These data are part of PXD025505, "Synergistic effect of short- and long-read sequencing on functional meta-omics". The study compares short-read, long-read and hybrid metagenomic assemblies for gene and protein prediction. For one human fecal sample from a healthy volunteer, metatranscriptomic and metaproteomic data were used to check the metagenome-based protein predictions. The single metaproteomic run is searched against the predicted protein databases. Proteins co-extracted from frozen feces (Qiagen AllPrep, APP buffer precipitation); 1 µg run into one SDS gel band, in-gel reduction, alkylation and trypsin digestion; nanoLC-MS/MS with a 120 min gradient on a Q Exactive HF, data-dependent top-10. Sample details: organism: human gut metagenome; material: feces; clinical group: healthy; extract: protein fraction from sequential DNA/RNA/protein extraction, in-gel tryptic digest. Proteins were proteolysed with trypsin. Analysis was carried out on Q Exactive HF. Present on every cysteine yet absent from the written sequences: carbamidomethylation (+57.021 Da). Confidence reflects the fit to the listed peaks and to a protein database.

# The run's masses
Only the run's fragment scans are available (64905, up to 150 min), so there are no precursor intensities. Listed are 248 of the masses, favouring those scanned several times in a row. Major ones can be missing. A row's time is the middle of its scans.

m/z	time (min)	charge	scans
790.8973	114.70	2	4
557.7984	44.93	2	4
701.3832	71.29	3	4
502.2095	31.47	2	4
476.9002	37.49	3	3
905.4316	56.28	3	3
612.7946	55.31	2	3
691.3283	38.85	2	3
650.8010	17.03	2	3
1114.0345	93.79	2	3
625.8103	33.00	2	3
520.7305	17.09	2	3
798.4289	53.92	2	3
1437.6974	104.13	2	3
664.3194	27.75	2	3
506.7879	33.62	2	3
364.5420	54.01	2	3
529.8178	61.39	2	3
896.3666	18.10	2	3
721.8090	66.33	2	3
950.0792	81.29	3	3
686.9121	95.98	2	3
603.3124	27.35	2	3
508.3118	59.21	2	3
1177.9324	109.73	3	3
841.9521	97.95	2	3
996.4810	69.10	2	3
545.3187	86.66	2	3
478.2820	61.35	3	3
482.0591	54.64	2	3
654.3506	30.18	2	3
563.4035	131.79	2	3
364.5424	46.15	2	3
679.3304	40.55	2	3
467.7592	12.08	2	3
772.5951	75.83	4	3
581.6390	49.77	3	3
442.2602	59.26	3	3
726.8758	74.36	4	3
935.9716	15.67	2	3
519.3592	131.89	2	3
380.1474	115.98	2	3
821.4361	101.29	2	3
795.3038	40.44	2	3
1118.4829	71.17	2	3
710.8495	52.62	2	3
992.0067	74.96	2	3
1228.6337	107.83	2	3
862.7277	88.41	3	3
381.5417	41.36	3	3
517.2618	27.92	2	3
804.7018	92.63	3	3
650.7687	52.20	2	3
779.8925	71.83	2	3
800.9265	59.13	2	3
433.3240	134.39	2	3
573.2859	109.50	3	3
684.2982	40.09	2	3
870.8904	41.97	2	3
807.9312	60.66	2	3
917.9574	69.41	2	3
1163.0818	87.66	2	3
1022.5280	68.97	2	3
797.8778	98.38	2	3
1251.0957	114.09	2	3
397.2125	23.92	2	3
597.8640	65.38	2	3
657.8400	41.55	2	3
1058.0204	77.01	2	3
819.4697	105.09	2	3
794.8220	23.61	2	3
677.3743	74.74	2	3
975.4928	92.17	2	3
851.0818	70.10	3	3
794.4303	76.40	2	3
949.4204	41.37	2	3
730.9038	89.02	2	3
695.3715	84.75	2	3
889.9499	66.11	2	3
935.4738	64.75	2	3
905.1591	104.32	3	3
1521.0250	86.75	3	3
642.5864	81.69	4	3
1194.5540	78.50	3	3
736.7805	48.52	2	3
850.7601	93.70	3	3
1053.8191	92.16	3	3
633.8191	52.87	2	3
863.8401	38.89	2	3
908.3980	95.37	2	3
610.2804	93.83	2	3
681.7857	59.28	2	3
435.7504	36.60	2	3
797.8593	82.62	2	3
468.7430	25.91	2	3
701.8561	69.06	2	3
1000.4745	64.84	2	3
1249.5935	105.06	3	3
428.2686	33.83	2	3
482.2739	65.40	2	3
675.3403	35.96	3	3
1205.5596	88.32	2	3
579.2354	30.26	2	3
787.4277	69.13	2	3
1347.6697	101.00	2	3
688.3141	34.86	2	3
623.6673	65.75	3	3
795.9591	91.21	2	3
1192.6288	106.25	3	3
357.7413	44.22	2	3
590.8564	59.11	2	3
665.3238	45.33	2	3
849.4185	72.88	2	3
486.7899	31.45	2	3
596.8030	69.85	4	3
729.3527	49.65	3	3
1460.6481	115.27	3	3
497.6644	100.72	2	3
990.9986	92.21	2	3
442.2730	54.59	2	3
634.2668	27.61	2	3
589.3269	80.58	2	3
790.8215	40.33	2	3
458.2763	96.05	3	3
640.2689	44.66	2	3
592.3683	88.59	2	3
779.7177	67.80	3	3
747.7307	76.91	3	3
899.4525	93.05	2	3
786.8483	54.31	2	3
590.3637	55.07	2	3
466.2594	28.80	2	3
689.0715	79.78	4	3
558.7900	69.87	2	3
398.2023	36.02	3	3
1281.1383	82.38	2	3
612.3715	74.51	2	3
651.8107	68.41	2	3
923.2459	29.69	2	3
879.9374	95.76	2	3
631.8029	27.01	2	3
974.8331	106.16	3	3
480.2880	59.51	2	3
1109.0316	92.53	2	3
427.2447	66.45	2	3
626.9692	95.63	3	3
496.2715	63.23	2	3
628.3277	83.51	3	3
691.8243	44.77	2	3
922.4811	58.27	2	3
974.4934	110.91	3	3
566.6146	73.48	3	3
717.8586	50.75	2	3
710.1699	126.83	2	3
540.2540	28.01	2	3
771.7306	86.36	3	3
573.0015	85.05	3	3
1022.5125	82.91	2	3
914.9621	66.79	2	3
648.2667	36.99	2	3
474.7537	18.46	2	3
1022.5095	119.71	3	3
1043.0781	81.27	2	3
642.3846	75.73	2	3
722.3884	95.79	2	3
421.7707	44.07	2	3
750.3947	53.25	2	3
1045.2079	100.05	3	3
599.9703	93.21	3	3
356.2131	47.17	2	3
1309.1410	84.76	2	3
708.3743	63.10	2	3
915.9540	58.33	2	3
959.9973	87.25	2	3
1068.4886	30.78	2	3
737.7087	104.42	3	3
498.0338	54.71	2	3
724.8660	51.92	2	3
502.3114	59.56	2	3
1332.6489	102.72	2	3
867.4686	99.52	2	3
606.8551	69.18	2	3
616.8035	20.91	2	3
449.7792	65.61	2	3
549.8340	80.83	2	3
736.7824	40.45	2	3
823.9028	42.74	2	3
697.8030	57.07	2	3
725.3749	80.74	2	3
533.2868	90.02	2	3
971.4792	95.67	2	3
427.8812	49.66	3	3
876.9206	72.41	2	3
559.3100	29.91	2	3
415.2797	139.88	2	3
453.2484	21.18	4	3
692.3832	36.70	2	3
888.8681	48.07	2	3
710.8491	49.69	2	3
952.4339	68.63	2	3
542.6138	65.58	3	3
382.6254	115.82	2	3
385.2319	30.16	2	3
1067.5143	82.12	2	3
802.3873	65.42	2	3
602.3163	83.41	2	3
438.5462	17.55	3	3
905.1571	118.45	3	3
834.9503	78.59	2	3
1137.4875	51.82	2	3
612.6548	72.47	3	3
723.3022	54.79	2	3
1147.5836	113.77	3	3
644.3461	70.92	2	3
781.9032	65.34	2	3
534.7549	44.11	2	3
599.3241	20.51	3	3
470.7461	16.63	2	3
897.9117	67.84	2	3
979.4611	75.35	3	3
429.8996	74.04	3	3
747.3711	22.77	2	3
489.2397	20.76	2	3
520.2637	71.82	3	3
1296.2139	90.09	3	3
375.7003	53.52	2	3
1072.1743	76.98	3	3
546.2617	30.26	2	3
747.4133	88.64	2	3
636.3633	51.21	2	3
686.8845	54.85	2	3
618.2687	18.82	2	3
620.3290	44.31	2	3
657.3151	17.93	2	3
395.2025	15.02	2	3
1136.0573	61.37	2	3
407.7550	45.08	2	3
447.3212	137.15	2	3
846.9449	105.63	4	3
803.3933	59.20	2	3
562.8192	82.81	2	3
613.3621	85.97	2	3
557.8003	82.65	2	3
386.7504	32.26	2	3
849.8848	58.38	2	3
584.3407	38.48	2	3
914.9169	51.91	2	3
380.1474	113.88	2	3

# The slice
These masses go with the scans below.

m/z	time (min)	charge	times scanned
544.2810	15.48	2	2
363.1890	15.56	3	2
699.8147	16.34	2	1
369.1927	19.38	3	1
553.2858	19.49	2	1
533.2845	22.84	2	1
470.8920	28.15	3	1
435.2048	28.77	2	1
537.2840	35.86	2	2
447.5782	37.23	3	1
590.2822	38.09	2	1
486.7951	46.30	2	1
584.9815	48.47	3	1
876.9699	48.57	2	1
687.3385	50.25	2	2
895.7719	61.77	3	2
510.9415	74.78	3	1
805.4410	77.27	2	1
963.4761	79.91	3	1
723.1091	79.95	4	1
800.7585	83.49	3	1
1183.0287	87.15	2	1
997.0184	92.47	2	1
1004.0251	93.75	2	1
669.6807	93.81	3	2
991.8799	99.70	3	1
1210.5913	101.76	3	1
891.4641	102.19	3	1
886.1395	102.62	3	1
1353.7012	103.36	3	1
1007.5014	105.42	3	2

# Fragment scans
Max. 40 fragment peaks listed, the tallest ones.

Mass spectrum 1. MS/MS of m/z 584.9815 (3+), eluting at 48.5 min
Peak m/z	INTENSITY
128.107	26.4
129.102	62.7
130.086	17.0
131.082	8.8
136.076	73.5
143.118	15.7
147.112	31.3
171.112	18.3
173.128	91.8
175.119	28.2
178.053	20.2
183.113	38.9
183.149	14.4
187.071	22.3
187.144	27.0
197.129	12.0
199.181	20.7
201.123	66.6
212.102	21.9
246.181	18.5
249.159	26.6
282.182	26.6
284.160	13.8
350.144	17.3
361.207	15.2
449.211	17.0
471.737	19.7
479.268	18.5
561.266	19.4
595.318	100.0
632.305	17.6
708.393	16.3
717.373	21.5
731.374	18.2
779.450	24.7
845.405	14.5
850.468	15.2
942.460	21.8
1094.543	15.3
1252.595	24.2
Peak annotations: 147.112 = y1 | 246.181 = y2 | 361.207 = y3 | 595.318 = y5 | 850.468 = y8 | 1094.543 = y10 | 201.123 = b2 | 129.102 = y1-H2O | 130.086 = y1-NH3 | 183.113 = b2-H2O | 282.182 = b3-H2O | 173.128 = a2 | 187.071 = int. AD | 350.144 = int. PHD | 449.211 = int. PHDV
Likeliest peptide: VTVTVSADEAALPHDVK isolated at M+1
Certainty: 0.99

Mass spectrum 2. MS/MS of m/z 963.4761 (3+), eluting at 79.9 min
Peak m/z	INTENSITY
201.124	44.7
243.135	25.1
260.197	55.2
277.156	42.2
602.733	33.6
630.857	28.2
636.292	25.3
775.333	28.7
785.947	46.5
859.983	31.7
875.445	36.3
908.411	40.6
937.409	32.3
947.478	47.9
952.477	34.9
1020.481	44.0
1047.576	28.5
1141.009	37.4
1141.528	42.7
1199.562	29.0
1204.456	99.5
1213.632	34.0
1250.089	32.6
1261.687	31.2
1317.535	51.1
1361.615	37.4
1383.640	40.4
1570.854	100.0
Peak annotations: 260.197 = y2 | 630.857 = y10 2+ | 1570.854 = y13 | 785.947 = y13 2+ | 1204.456 = b10 | 602.733 = b10 2+ | 1317.535 = b11 | 1141.009 = b19 2+
Likeliest peptide: SPMHDYTENEIPVNHLFQQYAILK isolated at M+1
Certainty: 0.60
Other candidates: other, probability 0.40

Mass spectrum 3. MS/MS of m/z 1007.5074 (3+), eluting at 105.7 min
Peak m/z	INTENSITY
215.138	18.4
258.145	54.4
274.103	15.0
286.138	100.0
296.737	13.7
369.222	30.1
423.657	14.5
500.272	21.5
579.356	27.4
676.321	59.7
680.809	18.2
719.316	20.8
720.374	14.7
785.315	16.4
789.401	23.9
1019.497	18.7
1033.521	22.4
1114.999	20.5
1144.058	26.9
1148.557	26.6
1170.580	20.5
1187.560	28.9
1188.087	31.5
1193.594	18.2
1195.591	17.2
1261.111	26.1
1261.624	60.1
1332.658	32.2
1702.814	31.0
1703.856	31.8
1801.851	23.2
Peak annotations: 676.321 = y5 | 789.401 = y6 | 1033.521 = y8 | 1148.557 = y9 | 1261.624 = y10 | 1332.658 = y11 | 1702.814 = y14 | 286.138 = b3 | 500.272 = b5 | 258.145 = a3 | 215.138 = int. IT
Likeliest peptide: N[Deamidated]GLITPVFCGSAVNQQALDMLLFNMHK isolated at M+1
Certainty: 0.55
Other candidates: DGLITPVFCGSAVNQQALDMLLFNMHK isolated at M+1, probability 0.30; DGLITPVFCGSAVNLQALDM[Oxidation]LLFNMHK, probability 0.05

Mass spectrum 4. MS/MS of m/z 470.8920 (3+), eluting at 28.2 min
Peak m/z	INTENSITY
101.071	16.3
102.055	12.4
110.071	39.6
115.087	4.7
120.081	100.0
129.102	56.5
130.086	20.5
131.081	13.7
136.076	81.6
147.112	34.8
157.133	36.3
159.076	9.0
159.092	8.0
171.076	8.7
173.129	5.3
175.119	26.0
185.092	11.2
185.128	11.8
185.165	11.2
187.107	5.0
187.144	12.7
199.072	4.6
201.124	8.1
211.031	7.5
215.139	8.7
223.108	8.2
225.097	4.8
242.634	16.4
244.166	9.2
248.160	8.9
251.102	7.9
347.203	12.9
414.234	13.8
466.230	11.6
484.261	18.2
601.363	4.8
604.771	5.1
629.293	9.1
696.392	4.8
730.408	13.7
Peak annotations: 147.112 = y1 | 466.230 = y4 | 629.293 = y5 | 185.128 = b2 | 129.102 = y1-H2O | 130.086 = y1-NH3 | 604.771 = y11-H2O 2+ | 157.133 = a2 | 131.081 = int. GT-CO | 159.076 = int. GT | 225.097 = int. SH | 101.071 = imm. Q | 110.071 = imm. H | 120.081 = imm. F | 136.076 = imm. Y
Likeliest peptide: ALQSGTSHYFGDK
Certainty: 0.90

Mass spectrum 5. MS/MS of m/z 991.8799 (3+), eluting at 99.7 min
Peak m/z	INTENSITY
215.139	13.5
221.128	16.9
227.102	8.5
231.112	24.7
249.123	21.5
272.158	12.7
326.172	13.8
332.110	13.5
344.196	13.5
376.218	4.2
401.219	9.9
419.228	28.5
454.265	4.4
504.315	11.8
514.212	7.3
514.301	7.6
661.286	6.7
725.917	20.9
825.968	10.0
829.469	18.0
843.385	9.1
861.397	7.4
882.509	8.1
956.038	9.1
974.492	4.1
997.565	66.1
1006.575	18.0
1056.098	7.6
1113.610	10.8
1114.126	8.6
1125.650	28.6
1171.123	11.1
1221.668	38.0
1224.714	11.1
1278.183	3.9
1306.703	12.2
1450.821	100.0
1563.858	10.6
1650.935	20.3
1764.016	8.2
Peak annotations: 376.218 = y4 | 829.469 = y9 | 997.565 = y11 | 1125.650 = y12 | 1224.714 = y13 | 1450.821 = y15 | 725.917 = y15 2+ | 1650.935 = y17 | 825.968 = y17 2+ | 1764.016 = y18 | 882.509 = y18 2+ | 956.038 = y19 2+ | 1006.575 = y20 2+ | 1056.098 = y21 2+ | 1113.610 = y22 2+ | 1171.123 = y23 2+ | 1221.668 = y24 2+ | 1278.183 = y25 2+ | 1306.703 = y26 2+ | 249.123 = b2 | 419.228 = b4 | 231.112 = b2-H2O | 344.196 = b3-H2O | 401.219 = b4-H2O | 514.301 = b5-H2O | 221.128 = a2 | 215.139 = int. TL | 227.102 = int. PE | 272.158 = int. TLG | 454.265 = int. PEVK
Likeliest peptide: FTLGITDDVTFLSLPEVKPAPITAAAGTK
Certainty: 0.99

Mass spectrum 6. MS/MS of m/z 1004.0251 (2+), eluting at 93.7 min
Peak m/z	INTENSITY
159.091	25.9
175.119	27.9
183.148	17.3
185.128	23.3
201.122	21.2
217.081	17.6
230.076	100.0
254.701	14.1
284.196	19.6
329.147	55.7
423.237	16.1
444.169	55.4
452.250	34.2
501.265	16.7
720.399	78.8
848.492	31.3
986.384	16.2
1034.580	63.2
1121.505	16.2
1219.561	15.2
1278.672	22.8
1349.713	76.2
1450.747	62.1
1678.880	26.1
Peak annotations: -
Likeliest peptide: unknown

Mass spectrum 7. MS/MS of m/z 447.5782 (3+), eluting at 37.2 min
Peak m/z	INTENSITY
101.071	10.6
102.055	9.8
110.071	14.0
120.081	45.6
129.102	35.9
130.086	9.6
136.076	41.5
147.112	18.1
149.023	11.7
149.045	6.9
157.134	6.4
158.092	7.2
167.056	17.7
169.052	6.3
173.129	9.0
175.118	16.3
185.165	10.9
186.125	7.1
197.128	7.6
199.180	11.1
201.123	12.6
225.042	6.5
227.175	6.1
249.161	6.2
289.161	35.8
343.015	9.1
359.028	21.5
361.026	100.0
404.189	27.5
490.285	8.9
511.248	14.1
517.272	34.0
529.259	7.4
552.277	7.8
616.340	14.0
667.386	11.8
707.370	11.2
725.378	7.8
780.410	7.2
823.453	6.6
Peak annotations: 175.118 = y1 | 289.161 = y3 | 404.189 = y4 | 517.272 = y5 | 616.340 = y6 | 529.259 = b5 | 725.378 = b7 | 158.092 = y1-NH3 | 511.248 = b5-H2O | 707.370 = b7-H2O | 102.055 = a1
Likeliest peptide: EGDKVPVVLDGGR
Certainty: 0.99

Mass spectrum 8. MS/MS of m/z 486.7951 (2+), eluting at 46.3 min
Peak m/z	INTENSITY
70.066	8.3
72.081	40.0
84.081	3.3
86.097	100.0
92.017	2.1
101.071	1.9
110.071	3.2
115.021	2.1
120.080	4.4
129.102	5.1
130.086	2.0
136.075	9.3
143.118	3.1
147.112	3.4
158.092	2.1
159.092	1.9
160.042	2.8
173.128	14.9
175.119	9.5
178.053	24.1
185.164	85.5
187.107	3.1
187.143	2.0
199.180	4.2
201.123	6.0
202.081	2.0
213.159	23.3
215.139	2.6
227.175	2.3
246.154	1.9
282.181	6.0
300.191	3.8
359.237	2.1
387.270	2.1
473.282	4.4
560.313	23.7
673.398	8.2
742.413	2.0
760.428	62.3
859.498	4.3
Peak annotations: 175.119 = y1 | 246.154 = y2 | 359.237 = y3 | 473.282 = y4 | 560.313 = y5 | 673.398 = y6 | 760.428 = y7 | 859.498 = y8 | 213.159 = b2 | 300.191 = b3 | 158.092 = y1-NH3 | 742.413 = y7-H2O | 282.181 = b3-H2O | 185.164 = a2 | 173.128 = int. SI-CO | 187.107 = int. VS | 201.123 = int. SI | 202.081 = int. SN | 72.081 = imm. V | 86.097 = imm. L/I
Likeliest peptide: LVSISNIAR
Certainty: 0.99

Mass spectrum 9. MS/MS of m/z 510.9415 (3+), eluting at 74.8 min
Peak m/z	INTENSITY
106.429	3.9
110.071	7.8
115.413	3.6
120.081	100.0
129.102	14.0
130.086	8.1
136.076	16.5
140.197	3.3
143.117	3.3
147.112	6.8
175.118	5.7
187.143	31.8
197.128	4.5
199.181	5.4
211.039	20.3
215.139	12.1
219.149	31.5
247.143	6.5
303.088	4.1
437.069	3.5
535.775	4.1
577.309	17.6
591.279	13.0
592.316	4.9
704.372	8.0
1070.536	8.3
Peak annotations: 147.112 = y1 | 577.309 = y4 | 1070.536 = y8 | 535.775 = y8 2+ | 592.316 = y9 2+ | 247.143 = b2 | 129.102 = y1-H2O | 130.086 = y1-NH3 | 219.149 = a2 | 187.143 = int. TL-CO | 197.128 = int. TL-H2O | 215.139 = int. TL | 110.071 = imm. H | 120.081 = imm. F
Likeliest peptide: FVTLLENHPWFK
Certainty: 0.90

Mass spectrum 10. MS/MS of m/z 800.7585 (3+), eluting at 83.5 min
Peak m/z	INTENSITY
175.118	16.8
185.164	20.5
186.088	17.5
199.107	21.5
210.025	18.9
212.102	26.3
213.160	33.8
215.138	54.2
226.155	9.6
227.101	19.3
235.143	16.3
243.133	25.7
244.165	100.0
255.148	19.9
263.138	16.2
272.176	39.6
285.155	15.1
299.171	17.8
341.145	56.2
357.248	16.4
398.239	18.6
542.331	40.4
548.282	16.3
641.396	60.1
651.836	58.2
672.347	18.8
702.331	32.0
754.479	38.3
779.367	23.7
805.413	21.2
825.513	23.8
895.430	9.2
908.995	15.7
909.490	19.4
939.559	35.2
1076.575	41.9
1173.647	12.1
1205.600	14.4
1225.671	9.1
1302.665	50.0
Peak annotations: 244.165 = y2 | 357.248 = y3 | 542.331 = y6 | 641.396 = y7 | 754.479 = y8 | 825.513 = y9 | 939.559 = y10 | 908.995 = y18 2+ | 243.133 = b2 | 226.155 = y2-H2O | 779.367 = b14-NH3 2+ | 215.138 = a2 | 186.088 = int. GGA | 285.155 = int. VNA | 299.171 = int. NAI | 341.145 = int. EPN | 398.239 = int. VNAI | 909.490 = y18 2+ M+1
Likeliest peptide: IEPNEPGKGYEFVNAIVGGAIPK isolated at M+1
Certainty: 0.85
Other candidates: IEPN[Deamidated]EPGKGYEFVNAIVGGAIPK, probability 0.05
Deamidation and a 13C precursor both add about 1 Da.

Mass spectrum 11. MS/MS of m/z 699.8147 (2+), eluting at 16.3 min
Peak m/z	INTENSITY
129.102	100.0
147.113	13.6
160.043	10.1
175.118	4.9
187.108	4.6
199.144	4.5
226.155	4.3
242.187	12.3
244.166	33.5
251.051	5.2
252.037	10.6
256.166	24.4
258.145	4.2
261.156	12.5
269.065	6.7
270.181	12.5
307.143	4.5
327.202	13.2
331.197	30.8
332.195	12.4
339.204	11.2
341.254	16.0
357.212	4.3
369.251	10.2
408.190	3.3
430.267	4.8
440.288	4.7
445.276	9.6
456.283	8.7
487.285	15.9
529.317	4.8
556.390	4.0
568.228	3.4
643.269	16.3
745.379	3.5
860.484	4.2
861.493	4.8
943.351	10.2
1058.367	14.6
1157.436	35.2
Peak annotations: 147.113 = y1 | 307.143 = y2 | 408.190 = y3 | 1058.367 = y8 | 1157.436 = y9 | 643.269 = y10 2+ | 242.187 = b2 | 341.254 = b3 | 456.283 = b4 | 129.102 = y1-H2O
Likeliest peptide: IKVDCNTCTCK
Certainty: 0.99

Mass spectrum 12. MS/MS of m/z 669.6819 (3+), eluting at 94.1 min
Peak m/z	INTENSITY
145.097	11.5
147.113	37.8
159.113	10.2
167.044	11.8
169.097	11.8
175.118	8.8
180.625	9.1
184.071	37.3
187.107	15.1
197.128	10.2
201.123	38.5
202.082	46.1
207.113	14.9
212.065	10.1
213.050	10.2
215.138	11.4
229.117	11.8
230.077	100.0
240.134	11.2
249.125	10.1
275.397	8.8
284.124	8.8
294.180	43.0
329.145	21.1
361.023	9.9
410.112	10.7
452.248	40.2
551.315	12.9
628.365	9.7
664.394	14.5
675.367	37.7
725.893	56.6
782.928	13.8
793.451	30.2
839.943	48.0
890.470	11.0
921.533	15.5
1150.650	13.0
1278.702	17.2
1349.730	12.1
Peak annotations: -
Likeliest peptide: not identified

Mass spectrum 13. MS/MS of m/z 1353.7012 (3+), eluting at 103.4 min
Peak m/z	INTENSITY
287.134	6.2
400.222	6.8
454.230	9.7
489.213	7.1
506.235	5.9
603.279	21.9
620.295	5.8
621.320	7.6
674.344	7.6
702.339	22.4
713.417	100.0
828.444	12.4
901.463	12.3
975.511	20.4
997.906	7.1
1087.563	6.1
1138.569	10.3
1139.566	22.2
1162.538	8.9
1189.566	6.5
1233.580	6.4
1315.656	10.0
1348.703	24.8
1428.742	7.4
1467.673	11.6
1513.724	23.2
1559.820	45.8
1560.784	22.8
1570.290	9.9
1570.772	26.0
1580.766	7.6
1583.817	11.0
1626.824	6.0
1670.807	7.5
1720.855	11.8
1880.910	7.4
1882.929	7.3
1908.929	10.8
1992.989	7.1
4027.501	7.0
Peak annotations: 713.417 = y6 | 828.444 = y7 | 975.511 = y8 | 1138.569 = y9 | 1348.703 = y11 | 1559.820 = y13 | 1992.989 = y18 | 1513.724 = y28 2+ | 1570.290 = y29 2+ | 1626.824 = y30 2+ | 1315.656 = y37 3+ | 400.222 = b4 | 620.295 = b6 | 603.279 = b6-NH3 | 702.339 = b7-NH3 | 901.463 = b9-H2O | 287.134 = int. ANT | 454.230 = int. PENI | 1139.566 = y9 M+1
Likeliest peptide: LANTGYVSILPVDQGIEHSAGASFAPNPLYFDPENIIK isolated at M+1
Certainty: 0.90

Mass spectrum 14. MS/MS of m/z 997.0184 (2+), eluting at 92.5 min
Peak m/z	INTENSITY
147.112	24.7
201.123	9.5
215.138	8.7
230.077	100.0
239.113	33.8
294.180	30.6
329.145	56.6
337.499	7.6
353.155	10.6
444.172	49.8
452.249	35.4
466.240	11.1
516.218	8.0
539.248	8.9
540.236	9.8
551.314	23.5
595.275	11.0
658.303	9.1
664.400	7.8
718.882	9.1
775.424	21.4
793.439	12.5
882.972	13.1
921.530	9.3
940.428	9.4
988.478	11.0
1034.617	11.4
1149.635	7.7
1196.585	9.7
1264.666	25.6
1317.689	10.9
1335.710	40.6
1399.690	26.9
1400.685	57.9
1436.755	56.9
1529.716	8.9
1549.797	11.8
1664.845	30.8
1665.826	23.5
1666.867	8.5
Peak annotations: 147.112 = y1 | 294.180 = y2 | 452.249 = y4 | 551.314 = y5 | 664.400 = y6 | 793.439 = y7 | 921.530 = y8 | 1034.617 = y9 | 1149.635 = y10 | 1264.666 = y11 | 1335.710 = y12 | 1436.755 = y13 | 718.882 = y13 2+ | 775.424 = y14 2+ | 1664.845 = y15 | 230.077 = b2 | 329.145 = b3 | 444.172 = b4 | 658.303 = b6 | 1317.689 = y12-H2O | 539.248 = b5-H2O | 540.236 = b5-NH3 | 988.478 = precursor-NH3 2+ | 215.138 = int. LT
Likeliest peptide: NDVDLTADDLKELVGTFK
Certainty: 0.90

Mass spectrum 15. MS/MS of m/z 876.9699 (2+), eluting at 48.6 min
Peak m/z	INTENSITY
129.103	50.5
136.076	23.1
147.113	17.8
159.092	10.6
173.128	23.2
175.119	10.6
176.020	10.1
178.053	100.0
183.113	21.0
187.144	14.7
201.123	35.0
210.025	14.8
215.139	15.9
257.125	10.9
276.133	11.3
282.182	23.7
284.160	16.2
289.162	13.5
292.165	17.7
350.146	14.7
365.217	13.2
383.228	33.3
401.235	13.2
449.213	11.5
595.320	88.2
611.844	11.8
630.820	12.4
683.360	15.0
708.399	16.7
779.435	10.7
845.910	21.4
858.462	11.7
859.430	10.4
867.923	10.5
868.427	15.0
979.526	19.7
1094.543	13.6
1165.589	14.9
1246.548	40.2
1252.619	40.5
Peak annotations: 147.113 = y1 | 595.320 = y5 | 708.399 = y6 | 779.435 = y7 | 979.526 = y9 | 1094.543 = y10 | 1165.589 = y11 | 1252.619 = y12 | 201.123 = b2 | 401.235 = b4 | 129.103 = y1-H2O | 183.113 = b2-H2O | 282.182 = b3-H2O | 383.228 = b4-H2O | 173.128 = a2 | 350.146 = int. PHD | 449.213 = int. PHDV
Likeliest peptide: VTVTVSADEAALPHDVK isolated at M+1
Certainty: 0.99

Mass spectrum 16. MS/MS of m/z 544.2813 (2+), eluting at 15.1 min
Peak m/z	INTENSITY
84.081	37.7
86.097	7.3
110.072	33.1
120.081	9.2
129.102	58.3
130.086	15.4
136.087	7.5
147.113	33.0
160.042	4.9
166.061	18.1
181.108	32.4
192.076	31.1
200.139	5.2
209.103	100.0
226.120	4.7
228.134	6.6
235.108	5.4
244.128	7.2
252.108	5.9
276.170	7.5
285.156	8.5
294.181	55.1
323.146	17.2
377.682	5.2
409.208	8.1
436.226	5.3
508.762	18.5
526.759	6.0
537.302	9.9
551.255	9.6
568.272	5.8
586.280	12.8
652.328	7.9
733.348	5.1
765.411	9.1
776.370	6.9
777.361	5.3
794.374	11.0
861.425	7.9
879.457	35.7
Peak annotations: 147.113 = y1 | 294.181 = y2 | 409.208 = y3 | 537.302 = y4 | 652.328 = y5 | 765.411 = y6 | 879.457 = y7 | 508.762 = y8 2+ | 209.103 = b2 | 323.146 = b3 | 436.226 = b4 | 551.255 = b5 | 794.374 = b7 | 129.102 = y1-H2O | 130.086 = y1-NH3 | 276.170 = y2-H2O | 776.370 = b7-H2O | 181.108 = a2 | 200.139 = int. NL-CO | 228.134 = int. NL | 244.128 = int. DK | 252.108 = int. HN | 84.081 = imm. K-NH3 | 86.097 = imm. L/I | 110.072 = imm. H | 120.081 = imm. F
Likeliest peptide: AHNLDKDFK
Certainty: 0.99

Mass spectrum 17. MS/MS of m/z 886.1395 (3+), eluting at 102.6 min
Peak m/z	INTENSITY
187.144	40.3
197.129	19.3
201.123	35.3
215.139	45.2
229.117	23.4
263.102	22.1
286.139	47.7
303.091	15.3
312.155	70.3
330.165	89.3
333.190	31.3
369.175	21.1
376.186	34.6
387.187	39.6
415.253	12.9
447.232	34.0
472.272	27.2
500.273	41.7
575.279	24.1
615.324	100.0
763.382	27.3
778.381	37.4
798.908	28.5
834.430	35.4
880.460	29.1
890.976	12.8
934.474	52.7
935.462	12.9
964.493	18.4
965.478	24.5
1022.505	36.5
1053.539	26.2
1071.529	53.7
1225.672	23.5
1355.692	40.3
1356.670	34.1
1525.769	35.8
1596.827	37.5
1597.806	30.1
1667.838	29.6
Peak annotations: 333.190 = y2 | 447.232 = y3 | 615.324 = y5 | 778.381 = y6 | 934.474 = y8 | 1071.529 = y9 | 1355.692 = y12 | 1525.769 = y14 | 763.382 = y14 2+ | 1596.827 = y15 | 798.908 = y15 2+ | 1667.838 = y16 | 834.430 = y16 2+ | 890.976 = y17 2+ | 964.493 = y18 2+ | 215.139 = b2 | 330.165 = b3 | 500.273 = b5 | 197.129 = b2-H2O | 312.155 = b3-H2O | 187.144 = a2 | 472.272 = a5 | 201.123 = int. DL-CO | 229.117 = int. DL | 263.102 = int. DF | 286.139 = int. DLG | 376.186 = int. IDF | 387.187 = int. TDLG
Likeliest peptide: ITDLGIDFLAAGIGNIHGVYPANWK isolated at M+1
Certainty: 0.99

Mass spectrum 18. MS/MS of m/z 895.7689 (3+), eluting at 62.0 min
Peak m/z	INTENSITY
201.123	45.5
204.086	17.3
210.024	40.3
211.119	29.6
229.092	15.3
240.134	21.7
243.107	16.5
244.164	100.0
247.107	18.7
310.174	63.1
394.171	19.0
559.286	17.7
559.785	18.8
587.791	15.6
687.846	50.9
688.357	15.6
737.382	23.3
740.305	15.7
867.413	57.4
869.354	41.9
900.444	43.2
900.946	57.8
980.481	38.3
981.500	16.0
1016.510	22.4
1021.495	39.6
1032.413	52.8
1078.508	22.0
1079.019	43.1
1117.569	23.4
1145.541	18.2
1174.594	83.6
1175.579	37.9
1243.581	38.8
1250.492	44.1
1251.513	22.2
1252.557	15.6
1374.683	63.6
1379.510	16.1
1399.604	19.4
Peak annotations: 310.174 = y2 | 867.413 = y7 | 980.481 = y8 | 1117.569 = y9 | 559.286 = y9 2+ | 1174.594 = y10 | 587.791 = y10 2+ | 1374.683 = y12 | 687.846 = y12 2+ | 737.382 = y13 2+ | 900.444 = y15 2+ | 1021.495 = y17 2+ | 1078.508 = y18 2+ | 201.123 = b2 | 240.134 = b3-H2O | 869.354 = b9-NH3 | 1032.413 = b10-NH3 | 900.946 = b17-H2O 2+ | 229.092 = int. NN | 243.107 = int. QN | 559.785 = y9 2+ M+1 | 1079.019 = y18 2+ M+1
Likeliest peptide: VTGGSQNNQYYVSLGHIDQNSLYK
Certainty: 0.90

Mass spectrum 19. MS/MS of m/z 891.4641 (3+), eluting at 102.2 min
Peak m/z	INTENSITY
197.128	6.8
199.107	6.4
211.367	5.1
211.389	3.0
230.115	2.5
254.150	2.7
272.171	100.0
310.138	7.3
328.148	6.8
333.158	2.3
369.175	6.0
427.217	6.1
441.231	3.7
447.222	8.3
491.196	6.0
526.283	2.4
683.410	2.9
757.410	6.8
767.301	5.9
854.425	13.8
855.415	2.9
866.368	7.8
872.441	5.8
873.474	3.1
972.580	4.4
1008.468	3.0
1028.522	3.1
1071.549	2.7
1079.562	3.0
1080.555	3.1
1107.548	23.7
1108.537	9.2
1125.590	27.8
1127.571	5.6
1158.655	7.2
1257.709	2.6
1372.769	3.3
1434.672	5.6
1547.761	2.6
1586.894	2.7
Peak annotations: 272.171 = y2 | 757.410 = y7 | 872.441 = y8 | 1028.522 = y10 | 1125.590 = y11 | 1008.468 = b8 | 1107.548 = b9 | 1434.672 = b12 | 1547.761 = b13 | 854.425 = y8-H2O | 855.415 = y8-NH3 | 1108.537 = y11-NH3 | 197.128 = int. VP | 199.107 = int. PT | 310.138 = int. PTE-H2O | 328.148 = int. PTE | 369.175 = int. PGVD | 441.231 = int. PTEL | 767.301 = int. PMFDFE
Likeliest peptide: KIPMFDFEVPTELPGVDSGILDPR
Certainty: 0.90

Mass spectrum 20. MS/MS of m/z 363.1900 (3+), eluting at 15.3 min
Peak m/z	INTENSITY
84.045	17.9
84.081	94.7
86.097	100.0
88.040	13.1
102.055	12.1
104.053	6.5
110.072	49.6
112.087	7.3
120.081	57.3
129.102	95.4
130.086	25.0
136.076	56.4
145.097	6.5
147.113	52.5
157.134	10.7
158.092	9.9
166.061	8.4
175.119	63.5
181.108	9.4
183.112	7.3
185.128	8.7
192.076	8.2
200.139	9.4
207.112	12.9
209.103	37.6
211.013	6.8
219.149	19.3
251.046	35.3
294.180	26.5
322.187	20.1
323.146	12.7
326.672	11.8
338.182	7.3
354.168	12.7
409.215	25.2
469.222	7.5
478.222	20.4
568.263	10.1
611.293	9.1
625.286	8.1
The same neutral mass as scan 16, at another charge and at about the same time. Shared peaks include that scan's b2, b3, y1, y2 and y3.
Peak annotations: 147.113 = y1 | 294.180 = y2 | 409.215 = y3 | 326.672 = y5 2+ | 209.103 = b2 | 323.146 = b3 | 129.102 = y1-H2O | 130.086 = y1-NH3 | 181.108 = a2 | 84.081 = imm. K-NH3 | 86.097 = imm. L/I | 88.040 = imm. D | 110.072 = imm. H | 120.081 = imm. F
Likeliest peptide: AHNLDKDFK
Certainty: 0.99

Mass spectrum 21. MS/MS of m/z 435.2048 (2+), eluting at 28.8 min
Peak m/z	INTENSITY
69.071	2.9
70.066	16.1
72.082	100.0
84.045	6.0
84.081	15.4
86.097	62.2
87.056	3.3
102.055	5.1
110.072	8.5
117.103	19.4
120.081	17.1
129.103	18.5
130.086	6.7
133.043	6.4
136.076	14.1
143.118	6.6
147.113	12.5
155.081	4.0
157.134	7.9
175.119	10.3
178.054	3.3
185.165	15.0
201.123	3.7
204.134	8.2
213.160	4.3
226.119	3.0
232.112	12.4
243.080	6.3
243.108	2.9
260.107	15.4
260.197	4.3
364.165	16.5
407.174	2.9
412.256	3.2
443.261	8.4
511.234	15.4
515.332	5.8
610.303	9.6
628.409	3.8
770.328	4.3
Peak annotations: 147.113 = y1 | 204.134 = y2 | 364.165 = y3 | 511.234 = y4 | 610.303 = y5 | 770.328 = y6 | 260.107 = b2 | 129.103 = y1-H2O | 130.086 = y1-NH3 | 232.112 = a2 | 407.174 = int. CVF | 72.082 = imm. V | 84.081 = imm. K-NH3 | 120.081 = imm. F | 133.043 = imm. C(cam)
Likeliest peptide: VCVFCGK
Certainty: 0.99

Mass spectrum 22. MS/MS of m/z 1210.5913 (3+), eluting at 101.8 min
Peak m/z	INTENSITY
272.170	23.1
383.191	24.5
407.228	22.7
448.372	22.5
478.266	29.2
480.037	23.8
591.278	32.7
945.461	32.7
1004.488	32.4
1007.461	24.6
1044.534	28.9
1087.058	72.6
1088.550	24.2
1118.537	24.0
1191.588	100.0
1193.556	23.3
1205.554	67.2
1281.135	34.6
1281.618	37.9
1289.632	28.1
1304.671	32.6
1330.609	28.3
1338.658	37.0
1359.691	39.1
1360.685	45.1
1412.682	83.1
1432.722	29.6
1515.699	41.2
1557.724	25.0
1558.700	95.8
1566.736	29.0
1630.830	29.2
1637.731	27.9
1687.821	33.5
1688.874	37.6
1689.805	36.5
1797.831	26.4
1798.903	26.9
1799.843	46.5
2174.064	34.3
Peak annotations: 591.278 = y4 | 1004.488 = y8 | 1118.537 = y9 | 1630.830 = y15 | 1087.058 = y20 2+ | 1557.724 = y28 2+
Likeliest peptide: ELLSAYEFDGDNTPFIQGSALGALNGVEKWEEK isolated at M+2
Certainty: 0.55
Other candidates: other, probability 0.45

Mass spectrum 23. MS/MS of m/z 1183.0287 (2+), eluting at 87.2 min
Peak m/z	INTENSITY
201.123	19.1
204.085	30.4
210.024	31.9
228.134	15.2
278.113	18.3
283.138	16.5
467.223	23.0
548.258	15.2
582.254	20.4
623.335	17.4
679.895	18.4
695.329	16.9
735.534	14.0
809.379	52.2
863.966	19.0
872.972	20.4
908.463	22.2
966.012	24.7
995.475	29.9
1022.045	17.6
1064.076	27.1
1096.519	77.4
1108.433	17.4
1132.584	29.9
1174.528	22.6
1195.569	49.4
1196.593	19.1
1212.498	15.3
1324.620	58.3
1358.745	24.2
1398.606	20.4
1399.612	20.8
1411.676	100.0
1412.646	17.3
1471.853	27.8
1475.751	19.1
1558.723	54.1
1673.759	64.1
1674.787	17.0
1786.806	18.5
Peak annotations: 467.223 = y3 | 582.254 = y4 | 695.329 = y5 | 809.379 = y6 | 908.463 = y7 | 995.475 = y8 | 1096.519 = y9 | 1324.620 = y11 | 1411.676 = y12 | 1558.723 = y13 | 1673.759 = y14 | 278.113 = b2 | 1174.528 = precursor-NH3 2+ | 201.123 = int. VT | 228.134 = int. NL
Likeliest peptide: YNEGDLDFSEVTSVNLDEYR
Certainty: 0.99

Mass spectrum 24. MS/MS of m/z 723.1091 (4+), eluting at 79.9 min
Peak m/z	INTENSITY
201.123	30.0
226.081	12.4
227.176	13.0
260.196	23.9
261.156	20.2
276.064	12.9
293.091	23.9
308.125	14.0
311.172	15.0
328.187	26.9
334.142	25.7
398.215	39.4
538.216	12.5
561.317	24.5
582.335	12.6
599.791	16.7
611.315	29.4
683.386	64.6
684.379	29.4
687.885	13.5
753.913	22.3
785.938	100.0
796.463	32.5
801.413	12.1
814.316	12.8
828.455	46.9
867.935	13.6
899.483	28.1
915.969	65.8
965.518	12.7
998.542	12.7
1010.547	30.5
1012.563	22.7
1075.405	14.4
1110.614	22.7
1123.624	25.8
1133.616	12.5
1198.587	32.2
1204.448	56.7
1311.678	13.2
Peak annotations: 260.196 = y2 | 1010.547 = y8 | 687.885 = y11 2+ | 785.938 = y13 2+ | 1075.405 = b9 | 538.216 = b9 2+ | 1204.448 = b10 | 814.316 = b7-H2O | 311.172 = int. PVN | 398.215 = int. HLF
Likeliest peptide: SPMHDYTENEIPVNHLFQQYAILK isolated at M+2
Certainty: 0.90

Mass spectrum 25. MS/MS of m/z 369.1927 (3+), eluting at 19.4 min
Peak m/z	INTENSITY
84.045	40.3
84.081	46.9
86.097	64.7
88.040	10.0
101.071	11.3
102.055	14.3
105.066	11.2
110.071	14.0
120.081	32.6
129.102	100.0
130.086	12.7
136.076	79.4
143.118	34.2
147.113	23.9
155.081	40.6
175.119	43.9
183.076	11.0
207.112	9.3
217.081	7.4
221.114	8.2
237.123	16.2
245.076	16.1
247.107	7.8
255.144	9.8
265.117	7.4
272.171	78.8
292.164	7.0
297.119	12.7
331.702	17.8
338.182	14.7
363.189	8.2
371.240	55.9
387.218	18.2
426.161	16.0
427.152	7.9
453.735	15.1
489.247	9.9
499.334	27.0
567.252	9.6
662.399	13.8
Peak annotations: 175.119 = y1 | 272.171 = y2 | 371.240 = y3 | 499.334 = y4 | 662.399 = y5 | 331.702 = y5 2+ | 453.735 = y7 2+ | 255.144 = y2-NH3 | 387.218 = y6-H2O 2+ | 183.076 = b2-NH3 | 297.119 = b3-H2O | 426.161 = b4-H2O | 101.071 = a1 | 363.189 = precursor-H2O 3+ | 217.081 = int. DE-CO | 245.076 = int. DE | 292.164 = int. YK | 84.045 = imm. E-H2O | 84.081 = imm. K-NH3 | 88.040 = imm. D | 102.055 = imm. E | 136.076 = imm. Y
Likeliest peptide: QADEYKVPR
Certainty: 0.99

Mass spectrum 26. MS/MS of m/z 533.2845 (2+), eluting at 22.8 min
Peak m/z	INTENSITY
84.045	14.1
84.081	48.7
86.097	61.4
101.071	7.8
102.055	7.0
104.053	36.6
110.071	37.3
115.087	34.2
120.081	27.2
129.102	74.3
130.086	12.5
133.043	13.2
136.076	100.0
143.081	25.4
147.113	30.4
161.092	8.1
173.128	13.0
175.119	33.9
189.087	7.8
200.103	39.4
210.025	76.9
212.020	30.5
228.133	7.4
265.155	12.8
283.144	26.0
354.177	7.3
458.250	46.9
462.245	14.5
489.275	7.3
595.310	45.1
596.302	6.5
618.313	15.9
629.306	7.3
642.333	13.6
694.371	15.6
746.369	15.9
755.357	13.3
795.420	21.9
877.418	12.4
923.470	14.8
Peak annotations: 175.119 = y1 | 458.250 = y3 | 595.310 = y4 | 694.371 = y5 | 795.420 = y6 | 923.470 = y8 | 462.245 = y8 2+ | 143.081 = b2 | 200.103 = b3 | 354.177 = b5-H2O | 115.087 = a2 | 110.071 = imm. H
Likeliest peptide: AAGATVHPWR
Certainty: 0.99

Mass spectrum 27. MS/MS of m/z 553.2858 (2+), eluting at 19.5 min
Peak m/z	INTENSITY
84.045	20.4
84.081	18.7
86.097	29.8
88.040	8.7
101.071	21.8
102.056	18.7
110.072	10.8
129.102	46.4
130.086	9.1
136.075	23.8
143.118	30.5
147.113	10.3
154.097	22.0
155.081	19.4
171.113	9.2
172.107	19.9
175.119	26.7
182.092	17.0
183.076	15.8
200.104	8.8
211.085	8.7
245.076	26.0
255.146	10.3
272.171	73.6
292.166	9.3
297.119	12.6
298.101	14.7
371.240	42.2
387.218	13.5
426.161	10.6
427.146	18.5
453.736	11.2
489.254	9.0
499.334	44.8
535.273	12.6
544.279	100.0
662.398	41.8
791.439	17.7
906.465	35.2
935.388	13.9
Same neutral mass as scan 25, in a different charge state and at about the same time. Shared peaks include that scan's y1, y2, y3, y4, y5 and y7 2+.
Peak annotations: 175.119 = y1 | 272.171 = y2 | 371.240 = y3 | 499.334 = y4 | 662.398 = y5 | 791.439 = y6 | 906.465 = y7 | 453.736 = y7 2+ | 489.254 = y8 2+ | 200.104 = b2 | 255.146 = y2-NH3 | 387.218 = y6-H2O 2+ | 182.092 = b2-H2O | 183.076 = b2-NH3 | 297.119 = b3-H2O | 298.101 = b3-NH3 | 426.161 = b4-H2O | 427.146 = b4-NH3 | 101.071 = a1 | 172.107 = a2 | 544.279 = precursor-H2O 2+ | 245.076 = int. DE | 292.166 = int. YK | 84.045 = imm. E-H2O | 84.081 = imm. K-NH3 | 88.040 = imm. D | 102.056 = imm. E | 136.075 = imm. Y
Likeliest peptide: QADEYKVPR
Certainty: 0.99

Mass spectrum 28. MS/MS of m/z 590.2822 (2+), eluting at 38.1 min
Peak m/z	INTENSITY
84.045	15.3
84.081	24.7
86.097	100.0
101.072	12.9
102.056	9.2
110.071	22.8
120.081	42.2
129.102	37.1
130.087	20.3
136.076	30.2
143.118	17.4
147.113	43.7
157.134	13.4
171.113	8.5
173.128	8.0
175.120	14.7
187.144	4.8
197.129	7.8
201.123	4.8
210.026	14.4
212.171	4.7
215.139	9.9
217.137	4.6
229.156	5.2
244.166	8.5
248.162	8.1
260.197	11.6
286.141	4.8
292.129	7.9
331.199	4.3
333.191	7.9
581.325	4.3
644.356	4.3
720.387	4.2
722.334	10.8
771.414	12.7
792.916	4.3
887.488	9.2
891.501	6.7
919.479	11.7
Peak annotations: 147.113 = y1 | 171.113 = b2 | 286.141 = b3 | 129.102 = y1-H2O | 130.087 = y1-NH3 | 143.118 = a2 | 84.045 = imm. E-H2O | 84.081 = imm. K-NH3 | 86.097 = imm. L/I | 102.056 = imm. E
Likeliest peptide: GLDALATDM[Oxidation]EK
Certainty: 0.90

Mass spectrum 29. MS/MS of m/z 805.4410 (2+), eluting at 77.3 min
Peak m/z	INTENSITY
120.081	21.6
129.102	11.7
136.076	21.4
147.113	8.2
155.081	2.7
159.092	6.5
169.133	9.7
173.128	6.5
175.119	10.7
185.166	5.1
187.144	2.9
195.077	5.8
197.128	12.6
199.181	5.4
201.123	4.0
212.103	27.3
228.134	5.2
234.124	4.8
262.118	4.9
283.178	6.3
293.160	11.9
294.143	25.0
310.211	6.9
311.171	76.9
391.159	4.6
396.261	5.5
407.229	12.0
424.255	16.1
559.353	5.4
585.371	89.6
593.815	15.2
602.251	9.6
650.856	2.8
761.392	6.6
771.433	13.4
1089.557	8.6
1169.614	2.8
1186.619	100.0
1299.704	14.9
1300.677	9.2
Peak annotations: 175.119 = y1 | 585.371 = y5 | 771.433 = y7 | 1089.557 = y10 | 1186.619 = y11 | 593.815 = y11 2+ | 1299.704 = y12 | 212.103 = b2 | 311.171 = b3 | 424.255 = b4 | 195.077 = b2-NH3 | 293.160 = b3-H2O | 294.143 = b3-NH3 | 407.229 = b4-NH3 | 283.178 = a3 | 396.261 = a4 | 155.081 = int. PG | 169.133 = int. PV-CO | 173.128 = int. SI-CO | 197.128 = int. PV | 201.123 = int. SI | 234.124 = int. FN-CO | 262.118 = int. FN | 310.211 = int. PVL | 120.081 = imm. F
Likeliest peptide: NPVLPGFNADPSIIR
Certainty: 0.99

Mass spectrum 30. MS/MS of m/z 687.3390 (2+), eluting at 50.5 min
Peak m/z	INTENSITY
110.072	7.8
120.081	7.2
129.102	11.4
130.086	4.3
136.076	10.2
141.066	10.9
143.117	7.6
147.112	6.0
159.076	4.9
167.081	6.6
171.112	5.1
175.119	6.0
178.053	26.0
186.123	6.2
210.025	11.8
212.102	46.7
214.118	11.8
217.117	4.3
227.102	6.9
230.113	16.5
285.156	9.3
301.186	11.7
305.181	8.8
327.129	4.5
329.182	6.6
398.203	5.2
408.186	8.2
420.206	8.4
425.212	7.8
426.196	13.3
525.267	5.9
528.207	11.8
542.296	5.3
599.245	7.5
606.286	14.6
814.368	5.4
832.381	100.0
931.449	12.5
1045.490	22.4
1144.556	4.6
Peak annotations: 147.112 = y1 | 305.181 = y3 | 420.206 = y4 | 606.286 = y5 | 832.381 = y7 | 931.449 = y8 | 1045.490 = y9 | 1144.556 = y10 | 159.076 = b2 | 230.113 = b3 | 329.182 = b4 | 542.296 = b6 | 129.102 = y1-H2O | 130.086 = y1-NH3 | 217.117 = y2-NH3 | 814.368 = y7-H2O | 141.066 = b2-H2O | 212.102 = b3-H2O | 425.212 = b5-H2O | 426.196 = b5-NH3 | 525.267 = b6-NH3 | 301.186 = a4 | 143.117 = int. AV-CO | 171.112 = int. AV | 186.123 = int. VN-CO | 214.118 = int. VN | 227.102 = int. PE | 285.156 = int. AVN | 528.207 = int. PEWD | 599.245 = int. PEWDA
Likeliest peptide: GTAVNVPEWDASK
Certainty: 0.99

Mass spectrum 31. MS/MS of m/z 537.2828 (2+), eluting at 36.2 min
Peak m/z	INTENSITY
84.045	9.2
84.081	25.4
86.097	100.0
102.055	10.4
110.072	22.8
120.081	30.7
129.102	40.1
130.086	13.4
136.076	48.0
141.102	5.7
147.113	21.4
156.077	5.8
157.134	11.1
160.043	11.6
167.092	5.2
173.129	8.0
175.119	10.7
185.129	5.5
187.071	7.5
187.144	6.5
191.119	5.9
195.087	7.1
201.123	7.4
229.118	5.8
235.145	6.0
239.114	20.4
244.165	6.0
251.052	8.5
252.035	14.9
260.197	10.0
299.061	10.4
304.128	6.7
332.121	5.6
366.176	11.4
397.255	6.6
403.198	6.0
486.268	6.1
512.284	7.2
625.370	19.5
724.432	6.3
Peak annotations: 147.113 = y1 | 260.197 = y2 | 397.255 = y3 | 512.284 = y4 | 625.370 = y5 | 724.432 = y6 | 187.071 = b2 | 129.102 = y1-H2O | 130.086 = y1-NH3 | 332.121 = b3-H2O | 102.055 = a1 | 201.123 = int. LD-CO | 229.118 = int. LD | 366.176 = int. LDH | 84.045 = imm. E-H2O | 84.081 = imm. K-NH3 | 86.097 = imm. L/I | 110.072 = imm. H | 136.076 = imm. Y
Likeliest peptide: EGYVLDHIK
Certainty: 0.99

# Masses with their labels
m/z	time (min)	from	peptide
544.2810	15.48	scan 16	AHNLDKDFK
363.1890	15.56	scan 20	AHNLDKDFK
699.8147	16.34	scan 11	IKVDCNTCTCK
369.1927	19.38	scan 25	QADEYKVPR
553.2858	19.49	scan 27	QADEYKVPR
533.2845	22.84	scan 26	AAGATVHPWR
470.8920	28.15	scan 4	ALQSGTSHYFGDK
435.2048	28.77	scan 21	VCVFCGK
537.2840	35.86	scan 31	EGYVLDHIK
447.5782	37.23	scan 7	EGDKVPVVLDGGR
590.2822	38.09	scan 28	GLDALATDM[Oxidation]EK
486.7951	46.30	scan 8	LVSISNIAR
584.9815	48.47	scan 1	VTVTVSADEAALPHDVK isolated at M+1
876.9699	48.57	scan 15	VTVTVSADEAALPHDVK isolated at M+1
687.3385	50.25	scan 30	GTAVNVPEWDASK
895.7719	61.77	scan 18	VTGGSQNNQYYVSLGHIDQNSLYK
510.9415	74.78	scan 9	FVTLLENHPWFK
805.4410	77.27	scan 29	NPVLPGFNADPSIIR
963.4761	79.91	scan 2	SPMHDYTENEIPVNHLFQQYAILK isolated at M+1 (uncertain)
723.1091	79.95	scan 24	SPMHDYTENEIPVNHLFQQYAILK isolated at M+2
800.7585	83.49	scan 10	IEPNEPGKGYEFVNAIVGGAIPK isolated at M+1
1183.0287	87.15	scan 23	YNEGDLDFSEVTSVNLDEYR
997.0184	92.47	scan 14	NDVDLTADDLKELVGTFK
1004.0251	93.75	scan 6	unlabelled
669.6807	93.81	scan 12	unlabelled
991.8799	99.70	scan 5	FTLGITDDVTFLSLPEVKPAPITAAAGTK
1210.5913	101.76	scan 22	ELLSAYEFDGDNTPFIQGSALGALNGVEKWEEK isolated at M+2 (uncertain)
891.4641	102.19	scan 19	KIPMFDFEVPTELPGVDSGILDPR
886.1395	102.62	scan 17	ITDLGIDFLAAGIGNIHGVYPANWK isolated at M+1
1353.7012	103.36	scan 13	LANTGYVSILPVDQGIEHSAGASFAPNPLYFDPENIIK isolated at M+1
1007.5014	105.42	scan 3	N[Deamidated]GLITPVFCGSAVNQQALDMLLFNMHK isolated at M+1 (uncertain)